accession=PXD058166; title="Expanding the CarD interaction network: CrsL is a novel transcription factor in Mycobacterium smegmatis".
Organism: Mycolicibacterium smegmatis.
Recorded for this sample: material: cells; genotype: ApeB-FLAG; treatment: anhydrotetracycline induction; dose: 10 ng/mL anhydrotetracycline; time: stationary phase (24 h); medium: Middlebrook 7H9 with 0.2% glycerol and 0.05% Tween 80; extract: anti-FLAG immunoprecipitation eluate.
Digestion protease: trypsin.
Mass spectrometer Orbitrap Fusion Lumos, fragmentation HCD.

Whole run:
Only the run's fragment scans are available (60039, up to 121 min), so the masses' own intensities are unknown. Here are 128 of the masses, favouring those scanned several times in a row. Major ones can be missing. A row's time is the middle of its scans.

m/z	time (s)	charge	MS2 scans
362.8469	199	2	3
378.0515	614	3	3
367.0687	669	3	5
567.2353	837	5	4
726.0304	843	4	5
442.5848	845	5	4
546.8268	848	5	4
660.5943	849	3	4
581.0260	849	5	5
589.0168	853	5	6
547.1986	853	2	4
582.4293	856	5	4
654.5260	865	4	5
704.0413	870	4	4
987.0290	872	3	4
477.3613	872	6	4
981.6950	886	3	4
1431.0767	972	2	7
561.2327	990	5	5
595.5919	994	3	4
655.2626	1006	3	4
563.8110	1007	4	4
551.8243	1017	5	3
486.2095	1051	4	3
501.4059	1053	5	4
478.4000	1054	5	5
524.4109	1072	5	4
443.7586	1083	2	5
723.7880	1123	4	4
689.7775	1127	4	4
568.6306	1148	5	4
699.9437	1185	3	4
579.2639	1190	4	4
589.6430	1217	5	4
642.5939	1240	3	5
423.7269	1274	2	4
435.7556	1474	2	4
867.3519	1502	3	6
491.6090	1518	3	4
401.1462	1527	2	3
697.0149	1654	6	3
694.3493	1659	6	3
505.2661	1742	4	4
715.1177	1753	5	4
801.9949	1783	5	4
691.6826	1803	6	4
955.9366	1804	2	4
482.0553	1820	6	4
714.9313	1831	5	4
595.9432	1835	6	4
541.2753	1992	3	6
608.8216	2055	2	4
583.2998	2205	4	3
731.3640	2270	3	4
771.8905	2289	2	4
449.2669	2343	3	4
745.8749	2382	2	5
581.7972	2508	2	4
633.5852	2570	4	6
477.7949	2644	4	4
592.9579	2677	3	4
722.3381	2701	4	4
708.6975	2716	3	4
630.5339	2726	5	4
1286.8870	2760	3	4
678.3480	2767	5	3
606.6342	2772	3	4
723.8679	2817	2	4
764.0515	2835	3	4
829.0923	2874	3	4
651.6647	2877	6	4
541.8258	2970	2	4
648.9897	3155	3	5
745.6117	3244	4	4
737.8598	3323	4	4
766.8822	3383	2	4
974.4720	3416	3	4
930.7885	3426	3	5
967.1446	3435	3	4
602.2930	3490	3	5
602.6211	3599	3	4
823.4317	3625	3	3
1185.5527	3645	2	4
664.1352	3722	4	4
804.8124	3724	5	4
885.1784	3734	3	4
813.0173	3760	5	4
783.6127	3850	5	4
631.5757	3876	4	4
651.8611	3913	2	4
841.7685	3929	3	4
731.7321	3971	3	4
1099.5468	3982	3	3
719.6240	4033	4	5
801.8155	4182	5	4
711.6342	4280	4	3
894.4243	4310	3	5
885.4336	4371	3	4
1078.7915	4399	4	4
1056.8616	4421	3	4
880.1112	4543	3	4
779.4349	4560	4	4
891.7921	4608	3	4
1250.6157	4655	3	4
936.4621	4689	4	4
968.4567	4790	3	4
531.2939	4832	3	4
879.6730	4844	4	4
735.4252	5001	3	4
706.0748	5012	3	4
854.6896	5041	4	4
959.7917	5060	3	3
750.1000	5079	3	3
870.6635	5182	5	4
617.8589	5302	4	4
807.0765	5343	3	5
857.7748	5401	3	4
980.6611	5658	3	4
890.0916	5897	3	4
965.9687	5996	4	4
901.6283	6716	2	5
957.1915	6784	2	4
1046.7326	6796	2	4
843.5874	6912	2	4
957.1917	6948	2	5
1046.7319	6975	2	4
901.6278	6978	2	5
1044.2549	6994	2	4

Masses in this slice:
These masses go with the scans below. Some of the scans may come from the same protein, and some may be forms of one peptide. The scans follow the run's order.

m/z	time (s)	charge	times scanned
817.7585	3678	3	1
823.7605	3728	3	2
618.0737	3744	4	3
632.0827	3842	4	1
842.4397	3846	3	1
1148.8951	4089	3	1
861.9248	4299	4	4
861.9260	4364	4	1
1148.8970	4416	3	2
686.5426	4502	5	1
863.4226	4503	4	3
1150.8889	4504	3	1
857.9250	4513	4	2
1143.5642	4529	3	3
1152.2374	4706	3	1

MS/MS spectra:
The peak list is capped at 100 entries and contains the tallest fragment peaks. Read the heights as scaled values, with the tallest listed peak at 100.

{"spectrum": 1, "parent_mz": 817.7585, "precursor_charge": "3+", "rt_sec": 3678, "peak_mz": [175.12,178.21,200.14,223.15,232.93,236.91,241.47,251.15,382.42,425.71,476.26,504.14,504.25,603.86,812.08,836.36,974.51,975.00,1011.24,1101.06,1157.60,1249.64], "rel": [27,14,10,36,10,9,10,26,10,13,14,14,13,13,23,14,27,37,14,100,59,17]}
Peak assignments:
y1 175.12
y11 1249.64
y17(2+) 974.51
y20(2+) 1101.06
y21(2+) 1157.60
b2 251.15
b5 504.25
a2 223.15
a5 476.26
parent-NH3(3+) 812.08
y17(2+) iso1 975.00
ID: HLN(-17.03)GVWGLGERPGVFIEFVADR (40%)

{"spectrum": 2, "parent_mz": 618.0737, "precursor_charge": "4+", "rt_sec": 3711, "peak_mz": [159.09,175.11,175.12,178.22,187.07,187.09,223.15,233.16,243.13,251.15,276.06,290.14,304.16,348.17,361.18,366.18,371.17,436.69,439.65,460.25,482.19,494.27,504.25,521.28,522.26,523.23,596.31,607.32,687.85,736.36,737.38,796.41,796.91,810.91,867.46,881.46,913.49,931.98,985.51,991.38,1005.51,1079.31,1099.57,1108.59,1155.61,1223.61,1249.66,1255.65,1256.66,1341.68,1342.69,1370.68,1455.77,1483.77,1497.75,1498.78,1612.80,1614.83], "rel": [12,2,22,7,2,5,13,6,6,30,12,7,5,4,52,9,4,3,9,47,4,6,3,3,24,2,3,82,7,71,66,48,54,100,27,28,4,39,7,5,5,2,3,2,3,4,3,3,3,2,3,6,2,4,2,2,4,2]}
Peak assignments:
y1 175.12
y2 290.14
y3 361.18
y4 460.25
y5 607.32
y5(2+) 304.16
y6 736.36
y11 1249.66
y14(2+) 796.41
y16(2+) 881.46
b2 251.15
b3 366.18
b5 522.26
b13(2+) 687.85
b14(2+) 737.38
b15(2+) 810.91
b16(2+) 867.46
b17(2+) 931.98
b18(2+) 1005.51
b3-H2O 348.17
b5-H2O 504.25
a2 223.15
a5 494.27
int. GE 187.07
int. IE 243.13
imm(W) 159.09
y14(2+) iso1 796.91
ID: HLN(+0.98)GVWGLGERPGVFIEFVADR (99%)

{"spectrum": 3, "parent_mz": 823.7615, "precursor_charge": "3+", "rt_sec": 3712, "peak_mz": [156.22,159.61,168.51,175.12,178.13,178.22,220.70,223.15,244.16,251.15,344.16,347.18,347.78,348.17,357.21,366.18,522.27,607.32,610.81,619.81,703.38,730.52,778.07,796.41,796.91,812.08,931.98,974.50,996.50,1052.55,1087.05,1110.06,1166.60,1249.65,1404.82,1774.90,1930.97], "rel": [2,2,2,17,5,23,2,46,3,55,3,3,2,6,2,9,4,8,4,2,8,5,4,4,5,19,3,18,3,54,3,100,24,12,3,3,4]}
Same neutral mass as scan 2, in a different charge state and at about the same time. Recurring here: scan 2's b2, b3, b5, b17(2+), y1, y5, y11 and y14(2+).
Peak assignments:
y1 175.12
y5 607.32
y8 996.50
y11 1249.65
y12(2+) 703.38
y14(2+) 796.41
y17(2+) 974.50
y19(2+) 1052.55
y20(2+) 1110.06
y21(2+) 1166.60
y21(3+) 778.07
b2 251.15
b3 366.18
b5 522.27
b11(2+) 610.81
b17(2+) 931.98
y3-NH3 344.16
y17-NH3 1930.97
b3-H2O 348.17
a2 223.15
y14(2+) iso1 796.91
ID: HLN(+0.98)GVWGLGERPGVFIEFVADR (90%)

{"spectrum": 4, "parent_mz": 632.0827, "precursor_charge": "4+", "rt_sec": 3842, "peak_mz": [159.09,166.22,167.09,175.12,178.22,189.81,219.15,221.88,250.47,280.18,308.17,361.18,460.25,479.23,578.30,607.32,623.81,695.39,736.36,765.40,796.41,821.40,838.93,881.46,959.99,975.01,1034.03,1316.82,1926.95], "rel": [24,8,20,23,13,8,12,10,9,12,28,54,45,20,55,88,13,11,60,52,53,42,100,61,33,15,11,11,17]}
Peak assignments:
y1 175.12
y3 361.18
y4 460.25
y5 607.32
y6 736.36
y14(2+) 796.41
y16(2+) 881.46
b2 308.17
b4 479.23
b5 578.30
b7 821.40
b14(2+) 765.40
b15(2+) 838.93
b17(2+) 959.99
a1 167.09
a2 280.18
imm(W) 159.09
ID: (+57.02)-HLNGVWGLGERPGVFIEFVADR (40%) / H(+57.02)LNGVWGLGERPGVFIEFVADR (35%)

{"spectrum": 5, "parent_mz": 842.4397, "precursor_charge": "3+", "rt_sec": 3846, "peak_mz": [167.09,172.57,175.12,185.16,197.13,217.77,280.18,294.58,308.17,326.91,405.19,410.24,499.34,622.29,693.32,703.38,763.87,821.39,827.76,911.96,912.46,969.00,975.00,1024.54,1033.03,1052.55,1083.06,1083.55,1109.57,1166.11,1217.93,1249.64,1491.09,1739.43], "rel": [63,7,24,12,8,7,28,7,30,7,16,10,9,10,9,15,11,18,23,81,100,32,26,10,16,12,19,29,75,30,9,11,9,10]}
Peak assignments:
y1 175.12
y11 1249.64
y12(2+) 703.38
y19(2+) 1052.55
y20(2+) 1109.57
y21(2+) 1166.11
b2 308.17
b19(2+) 1083.06
b3-NH3 405.19
a1 167.09
a2 280.18
b19(2+) iso1 1083.55
ID: H(+57.02)LNGVWGLGERPGVFIEFVADR (30%) / (+57.02)-HLNGVWGLGERPGVFIEFVADR (10%)

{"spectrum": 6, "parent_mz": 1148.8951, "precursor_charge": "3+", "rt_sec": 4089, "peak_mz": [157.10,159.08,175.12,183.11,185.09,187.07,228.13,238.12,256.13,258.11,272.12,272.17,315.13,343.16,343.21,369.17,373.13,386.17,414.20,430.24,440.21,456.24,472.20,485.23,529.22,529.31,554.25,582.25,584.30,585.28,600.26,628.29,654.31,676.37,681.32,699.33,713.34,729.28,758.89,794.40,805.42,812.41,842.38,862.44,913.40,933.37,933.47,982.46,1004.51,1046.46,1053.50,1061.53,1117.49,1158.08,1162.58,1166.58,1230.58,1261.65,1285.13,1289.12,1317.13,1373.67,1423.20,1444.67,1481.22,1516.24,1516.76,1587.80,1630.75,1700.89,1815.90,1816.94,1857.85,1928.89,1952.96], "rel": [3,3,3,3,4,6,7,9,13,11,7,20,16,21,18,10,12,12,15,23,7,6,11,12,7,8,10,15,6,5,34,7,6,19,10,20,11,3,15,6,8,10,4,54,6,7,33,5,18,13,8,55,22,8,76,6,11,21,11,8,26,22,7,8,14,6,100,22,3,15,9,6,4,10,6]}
Peak assignments:
y1 175.12
y2 272.17
y3 343.21
y4 430.24
y5 529.31
y6 676.37
y7 805.42
y8 862.44
y9 933.47
y10 1004.51
y11 1061.53
y12 1162.58
y13 1261.65
y16 1516.76
y16(2+) 758.89
y17 1587.80
y17(2+) 794.40
y18 1700.89
y19 1815.90
y20 1952.96
y26(2+) 1317.13
y27(2+) 1373.67
y28(2+) 1423.20
y30(2+) 1516.24
b3 228.13
b4 343.16
b5 414.20
b6 485.23
b7 600.26
b8 699.33
b9 812.41
b18 1857.85
b19 1928.89
y26-CH4SO(2+) 1285.13
b7-H2O 582.25
b8-H2O 681.32
int. GV 157.10
int. SA 159.08
int. PS 185.09
int. DA 187.07
int. APS-H2O 238.12
int. APS 256.13
int. DAA 258.11
int. GVD 272.12
int. DAAD 373.13
int. PSAVT 456.24
ID: AGVDAADVLGFDLM(+15.99)THDLAPSAVTGAAGEFVSAPR (99%)

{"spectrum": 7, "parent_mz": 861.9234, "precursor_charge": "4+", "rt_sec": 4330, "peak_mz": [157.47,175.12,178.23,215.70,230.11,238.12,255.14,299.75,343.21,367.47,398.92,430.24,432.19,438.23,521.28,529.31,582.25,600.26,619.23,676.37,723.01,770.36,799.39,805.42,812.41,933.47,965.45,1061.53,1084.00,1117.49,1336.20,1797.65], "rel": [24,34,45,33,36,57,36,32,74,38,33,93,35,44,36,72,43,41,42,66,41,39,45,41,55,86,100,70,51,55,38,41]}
The same neutral mass as scan 6, at another charge, but 4 min later. The peaks in common include that scan's y1, y3, y4, y5, y6, y7, y9 and y11.
Peak assignments:
y1 175.12
y3 343.21
y4 430.24
y5 529.31
y6 676.37
y7 805.42
y9 933.47
y11 1061.53
b7 600.26
b9 812.41
y2-NH3 255.14
b7-H2O 582.25
int. TGA 230.11
ID: AGVDAADVLGFDLM(+15.99)THDLAPSAVTGAAGEFVSAPR (90%)

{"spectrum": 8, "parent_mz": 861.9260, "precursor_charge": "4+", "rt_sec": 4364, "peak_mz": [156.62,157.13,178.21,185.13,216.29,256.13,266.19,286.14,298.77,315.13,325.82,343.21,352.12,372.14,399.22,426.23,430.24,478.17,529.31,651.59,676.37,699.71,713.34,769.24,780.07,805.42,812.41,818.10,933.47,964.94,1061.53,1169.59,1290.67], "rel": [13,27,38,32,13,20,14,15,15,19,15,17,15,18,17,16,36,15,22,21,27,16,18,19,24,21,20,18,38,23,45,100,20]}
The same precursor as scan 7. The peaks in common include that scan's b9, y3, y4, y5, y6, y7, y9 and y11.
Peak assignments:
y3 343.21
y4 430.24
y5 529.31
y6 676.37
y7 805.42
y9 933.47
y11 1061.53
b9 812.41
b19(2+) 964.94
int. APS 256.13
int. VDA 286.14
int. ADVL 399.22
ID: AGVDAADVLGFDLM(+15.99)THDLAPSAVTGAAGEFVSAPR (90%)

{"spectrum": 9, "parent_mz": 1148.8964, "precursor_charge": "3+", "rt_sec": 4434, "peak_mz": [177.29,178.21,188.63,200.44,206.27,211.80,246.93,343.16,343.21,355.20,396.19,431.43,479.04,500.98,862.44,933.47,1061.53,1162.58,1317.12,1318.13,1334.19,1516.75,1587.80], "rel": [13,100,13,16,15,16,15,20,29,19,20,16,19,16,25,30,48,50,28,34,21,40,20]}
The same neutral mass as scan 7, in a different charge state, but 2 min later. Recurring here: scan 7's y3, y9 and y11.
Peak assignments:
y3 343.21
y8 862.44
y9 933.47
y11 1061.53
y12 1162.58
y16 1516.75
y17 1587.80
y26(2+) 1317.12
b4 343.16
b5-H2O 396.19
int. PSAV 355.20
ID: AGVDAADVLGFDLM(+15.99)THDLAPSAVTGAAGEFVSAPR (90%)

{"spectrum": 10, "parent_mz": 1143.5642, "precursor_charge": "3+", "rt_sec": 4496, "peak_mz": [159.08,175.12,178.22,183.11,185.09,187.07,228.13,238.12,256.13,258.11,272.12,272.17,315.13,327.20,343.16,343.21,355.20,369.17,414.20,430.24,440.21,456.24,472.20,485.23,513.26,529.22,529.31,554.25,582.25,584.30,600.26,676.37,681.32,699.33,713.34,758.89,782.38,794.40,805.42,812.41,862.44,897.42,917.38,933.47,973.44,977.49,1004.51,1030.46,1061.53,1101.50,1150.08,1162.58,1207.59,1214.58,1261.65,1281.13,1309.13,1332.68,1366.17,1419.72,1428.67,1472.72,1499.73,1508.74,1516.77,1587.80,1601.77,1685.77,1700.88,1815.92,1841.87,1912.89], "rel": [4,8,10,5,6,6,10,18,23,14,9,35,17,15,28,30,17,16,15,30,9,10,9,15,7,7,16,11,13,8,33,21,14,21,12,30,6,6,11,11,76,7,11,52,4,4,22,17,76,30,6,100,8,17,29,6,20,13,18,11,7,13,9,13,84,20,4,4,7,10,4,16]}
Compared with scan 6, the neutral mass is about 15.99 Da lighter. Shared peaks include scan 6's y12, y13, y16, y16(2+), y17, y17(2+), y18 and y19. Moved by the same mass, divided by the ion's charge: scan 6's b18 to 1841.87, b19 to 1912.89, y26(2+) to 1309.13.
Peak assignments:
y1 175.12
y2 272.17
y3 343.21
y4 430.24
y5 529.31
y6 676.37
y7 805.42
y8 862.44
y9 933.47
y10 1004.51
y11 1061.53
y12 1162.58
y13 1261.65
y14 1332.68
y15 1419.72
y16 1516.77
y16(2+) 758.89
y17 1587.80
y17(2+) 794.40
y18 1700.88
y19 1815.92
y26(2+) 1309.13
y29(2+) 1472.72
b3 228.13
b4 343.16
b5 414.20
b6 485.23
b7 600.26
b8 699.33
b9 812.41
b18 1841.87
b19 1912.89
y16-NH3 1499.73
b7-H2O 582.25
b8-H2O 681.32
int. SA 159.08
int. PS 185.09
int. DA 187.07
int. APS-H2O 238.12
int. APS 256.13
int. DAA 258.11
int. GVD 272.12
int. PSAV 355.20
int. PSAVT 456.24
int. PSAVTG 513.26
ID: AGVDAADVLGFDLMTHDLAPSAVTGAAGEFVSAPR (99%)

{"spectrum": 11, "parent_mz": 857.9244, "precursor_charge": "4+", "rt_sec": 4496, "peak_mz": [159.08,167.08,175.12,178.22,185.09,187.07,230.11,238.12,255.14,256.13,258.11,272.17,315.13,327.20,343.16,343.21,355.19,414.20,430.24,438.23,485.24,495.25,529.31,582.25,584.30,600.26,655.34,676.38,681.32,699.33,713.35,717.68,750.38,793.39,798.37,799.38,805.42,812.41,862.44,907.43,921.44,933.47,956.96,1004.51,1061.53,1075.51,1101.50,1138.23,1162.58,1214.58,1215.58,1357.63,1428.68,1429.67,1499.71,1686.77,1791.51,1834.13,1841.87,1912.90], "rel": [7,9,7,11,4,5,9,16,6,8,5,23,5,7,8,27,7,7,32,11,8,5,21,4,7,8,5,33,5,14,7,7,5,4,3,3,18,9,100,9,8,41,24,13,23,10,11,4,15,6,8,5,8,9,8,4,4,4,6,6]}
The same neutral mass as scan 10, in a different charge state and at about the same time. The peaks in common include scan 10's y5, y6, y7, y8, y9, y10, y11 and y12.
Peak assignments:
y1 175.12
y2 272.17
y3 343.21
y4 430.24
y5 529.31
y6 676.38
y7 805.42
y8 862.44
y9 933.47
y10 1004.51
y11 1061.53
y12 1162.58
b4 343.16
b5 414.20
b6 485.24
b7 600.26
b8 699.33
b9 812.41
b18 1841.87
b18(2+) 921.44
b19 1912.90
b19(2+) 956.96
y2-NH3 255.14
b7-H2O 582.25
b8-H2O 681.32
b14-H2O 1357.63
b22-H2O(2+) 1075.51
int. SA 159.08
int. PS-H2O 167.08
int. PS 185.09
int. DA 187.07
int. TGA 230.11
int. APS-H2O 238.12
int. APS 256.13
int. DAA 258.11
int. PSAV 355.19
ID: AGVDAADVLGFDLMTHDLAPSAVTGAAGEFVSAPR (99%)

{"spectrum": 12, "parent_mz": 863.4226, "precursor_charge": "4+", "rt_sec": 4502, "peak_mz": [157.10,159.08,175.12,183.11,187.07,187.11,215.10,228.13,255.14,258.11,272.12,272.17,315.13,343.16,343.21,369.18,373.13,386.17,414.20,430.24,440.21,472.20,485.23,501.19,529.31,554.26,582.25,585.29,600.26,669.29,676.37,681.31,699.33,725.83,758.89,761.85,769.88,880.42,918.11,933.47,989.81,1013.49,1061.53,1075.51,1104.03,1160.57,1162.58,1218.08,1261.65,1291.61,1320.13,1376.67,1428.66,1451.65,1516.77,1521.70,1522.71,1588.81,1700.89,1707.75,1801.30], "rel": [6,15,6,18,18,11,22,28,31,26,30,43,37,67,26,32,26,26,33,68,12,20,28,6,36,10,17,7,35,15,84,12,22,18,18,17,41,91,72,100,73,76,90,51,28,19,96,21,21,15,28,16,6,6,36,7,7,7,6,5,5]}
Compared with scan 10, the neutral mass is about 21.99 Da heavier. Shared peaks include scan 10's y6, y9, y11, y12, y13, y16, y16(2+) and y18. Shifted by that mass, divided by the ion's charge: that scan's y26(2+) to 1320.13.
Peak assignments:
y1 175.12
y2 272.17
y3 343.21
y4 430.24
y5 529.31
y6 676.37
y9 933.47
y11 1061.53
y12 1162.58
y13 1261.65
y16 1516.77
y16(2+) 758.89
y18 1700.89
y22(2+) 1104.03
y23(2+) 1160.57
y24(2+) 1218.08
y25(2+) 1291.61
y26(2+) 1320.13
y26(3+) 880.42
y27(2+) 1376.67
y27(3+) 918.11
b3 228.13
b4 343.16
b5 414.20
b6 485.23
b7 600.26
b8 699.33
y2-NH3 255.14
b7-H2O 582.25
b8-H2O 681.31
int. GV 157.10
int. SA 159.08
int. DA 187.07
int. VS 187.11
int. VD 215.10
int. DAA 258.11
int. GVD 272.12
int. DAAD 373.13
ID: AGVDAADVLGFDLMTHDLAPSAVTGAAGEFVSAPR plus a sodium ion in place of a proton (+21.982 Da), site not determined (90%)

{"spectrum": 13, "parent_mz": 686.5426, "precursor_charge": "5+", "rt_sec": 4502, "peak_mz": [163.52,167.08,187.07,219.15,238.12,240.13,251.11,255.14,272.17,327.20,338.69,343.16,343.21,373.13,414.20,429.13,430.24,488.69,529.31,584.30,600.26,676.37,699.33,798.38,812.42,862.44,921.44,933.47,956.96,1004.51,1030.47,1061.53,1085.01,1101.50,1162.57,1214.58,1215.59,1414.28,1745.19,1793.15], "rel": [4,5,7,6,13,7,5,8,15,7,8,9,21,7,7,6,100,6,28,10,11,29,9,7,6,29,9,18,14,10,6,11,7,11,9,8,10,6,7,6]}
Same neutral mass as scan 10, in a different charge state and at about the same time. Shared peaks include that scan's y4, y5, y6, y8, y9, y10, y11 and y12.
Peak assignments:
y2 272.17
y3 343.21
y4 430.24
y5 529.31
y6 676.37
y6(2+) 338.69
y8 862.44
y9 933.47
y10 1004.51
y11 1061.53
y12 1162.57
b4 343.16
b5 414.20
b7 600.26
b8 699.33
b9 812.42
b18(2+) 921.44
b19(2+) 956.96
y2-NH3 255.14
b16-H2O(2+) 798.38
int. DA 187.07
int. DAAD 373.13
ID: AGVDAADVLGFDLMTHDLAPSAVTGAAGEFVSAPR (99%)

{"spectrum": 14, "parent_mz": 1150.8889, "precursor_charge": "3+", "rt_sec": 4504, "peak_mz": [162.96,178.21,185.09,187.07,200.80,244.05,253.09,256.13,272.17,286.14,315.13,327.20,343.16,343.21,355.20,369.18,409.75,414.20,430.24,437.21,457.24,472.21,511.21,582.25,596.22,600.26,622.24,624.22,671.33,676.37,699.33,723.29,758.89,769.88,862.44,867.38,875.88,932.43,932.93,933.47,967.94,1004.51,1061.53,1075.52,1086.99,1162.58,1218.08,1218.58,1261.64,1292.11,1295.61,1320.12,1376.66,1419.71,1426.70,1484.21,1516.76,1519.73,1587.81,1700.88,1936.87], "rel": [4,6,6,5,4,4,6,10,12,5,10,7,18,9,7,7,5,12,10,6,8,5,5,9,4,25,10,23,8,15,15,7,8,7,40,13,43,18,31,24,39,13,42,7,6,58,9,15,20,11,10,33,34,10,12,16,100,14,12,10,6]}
The same neutral mass as scan 12, at another charge and at about the same time. A modification may sit on another residue here, which would move the fragments between the two sites. Shared peaks include that scan's y12, y13, y16, y16(2+), y18, y24(2+), y26(2+) and y27(2+).
Peak assignments:
y2 272.17
y3 343.21
y4 430.24
y6 676.37
y8 862.44
y9 933.47
y10 1004.51
y11 1061.53
y12 1162.58
y13 1261.64
y15 1419.71
y16 1516.76
y16(2+) 758.89
y17 1587.81
y18 1700.88
y24(2+) 1218.08
y26(2+) 1320.12
y27(2+) 1376.66
b4 343.16
b5 414.20
b7 600.26
b8 699.33
b17(2+) 875.88
b18(2+) 932.43
b19(2+) 967.94
b7-H2O 582.25
a8 671.33
int. PS 185.09
int. DA 187.07
int. HD 253.09
int. APS 256.13
int. VDA 286.14
int. PSAV 355.20
int. HDLA 437.21
b18(2+) iso1 932.93
y24(2+) iso1 1218.58
ID: AGVDAADVLGFDLMTHDLAPSAVTGAAGEFVSAPR plus a sodium ion in place of a proton (+21.982 Da), site not determined (90%)

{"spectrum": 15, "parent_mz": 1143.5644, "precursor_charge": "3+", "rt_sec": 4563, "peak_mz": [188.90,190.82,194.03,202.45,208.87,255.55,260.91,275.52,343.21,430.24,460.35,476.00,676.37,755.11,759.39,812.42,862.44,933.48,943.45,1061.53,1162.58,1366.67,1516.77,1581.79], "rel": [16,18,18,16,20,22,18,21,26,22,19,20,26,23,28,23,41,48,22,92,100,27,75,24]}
The same precursor as scan 10. Shared peaks include scan 10's y3, y4, y6, y8, y9, y11, y12 and y16.
Peak assignments:
y3 343.21
y4 430.24
y6 676.37
y8 862.44
y9 933.48
y11 1061.53
y12 1162.58
y16 1516.77
b9 812.42
ID: AGVDAADVLGFDLMTHDLAPSAVTGAAGEFVSAPR (90%)

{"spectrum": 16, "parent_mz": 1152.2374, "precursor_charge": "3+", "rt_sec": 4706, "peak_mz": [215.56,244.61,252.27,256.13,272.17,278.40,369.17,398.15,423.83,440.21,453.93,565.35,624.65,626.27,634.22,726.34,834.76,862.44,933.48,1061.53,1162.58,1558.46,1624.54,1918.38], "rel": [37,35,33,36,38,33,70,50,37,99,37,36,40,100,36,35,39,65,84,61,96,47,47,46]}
Peak assignments:
y2 272.17
y8 862.44
y9 933.48
y11 1061.53
y12 1162.58
b4 369.17
b5 440.21
b7 626.27
int. APS 256.13
ID: (+26.02)-AGVDAADVLGFDLMTHDLAPSAVTGAAGEFVSAPR (40%)

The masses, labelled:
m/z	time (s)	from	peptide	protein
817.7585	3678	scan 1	HLN(-17.03)GVWGLGERPGVFIEFVADR (only a guess)	apeB, if the peptide is right
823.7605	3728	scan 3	HLN(+0.98)GVWGLGERPGVFIEFVADR	apeB
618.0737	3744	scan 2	HLN(+0.98)GVWGLGERPGVFIEFVADR	apeB
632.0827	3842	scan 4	(+57.02)-HLNGVWGLGERPGVFIEFVADR (only a guess)	apeB, if the peptide is right
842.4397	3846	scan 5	H(+57.02)LNGVWGLGERPGVFIEFVADR (only a guess)	apeB, if the peptide is right
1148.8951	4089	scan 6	AGVDAADVLGFDLM(+15.99)THDLAPSAVTGAAGEFVSAPR	apeB
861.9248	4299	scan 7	AGVDAADVLGFDLM(+15.99)THDLAPSAVTGAAGEFVSAPR	apeB
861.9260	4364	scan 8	AGVDAADVLGFDLM(+15.99)THDLAPSAVTGAAGEFVSAPR	apeB
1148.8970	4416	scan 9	AGVDAADVLGFDLM(+15.99)THDLAPSAVTGAAGEFVSAPR	apeB
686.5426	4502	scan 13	AGVDAADVLGFDLMTHDLAPSAVTGAAGEFVSAPR	apeB
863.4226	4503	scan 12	AGVDAADVLGFDLMTHDLAPSAVTGAAGEFVSAPR with a sodium ion in place of a proton (+21.982 Da); the site is not settled	apeB
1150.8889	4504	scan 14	AGVDAADVLGFDLMTHDLAPSAVTGAAGEFVSAPR, carrying a sodium ion in place of a proton (+21.982 Da) at an undetermined site	apeB
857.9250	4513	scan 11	AGVDAADVLGFDLMTHDLAPSAVTGAAGEFVSAPR	apeB
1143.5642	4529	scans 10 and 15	AGVDAADVLGFDLMTHDLAPSAVTGAAGEFVSAPR	apeB
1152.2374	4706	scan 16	(+26.02)-AGVDAADVLGFDLMTHDLAPSAVTGAAGEFVSAPR (only a guess)	apeB, if the peptide is right

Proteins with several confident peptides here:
- Scans 2, 3, 6, 7, 8, 9, 10, 11, 12, 13, 14 and 15: 2 peptides of Probable M18 family aminopeptidase 2 (apeB, I7FLC6). These scans cover residues 168-224 of its 421 residues. Scans 1, 4, 5 and 16 may belong here too.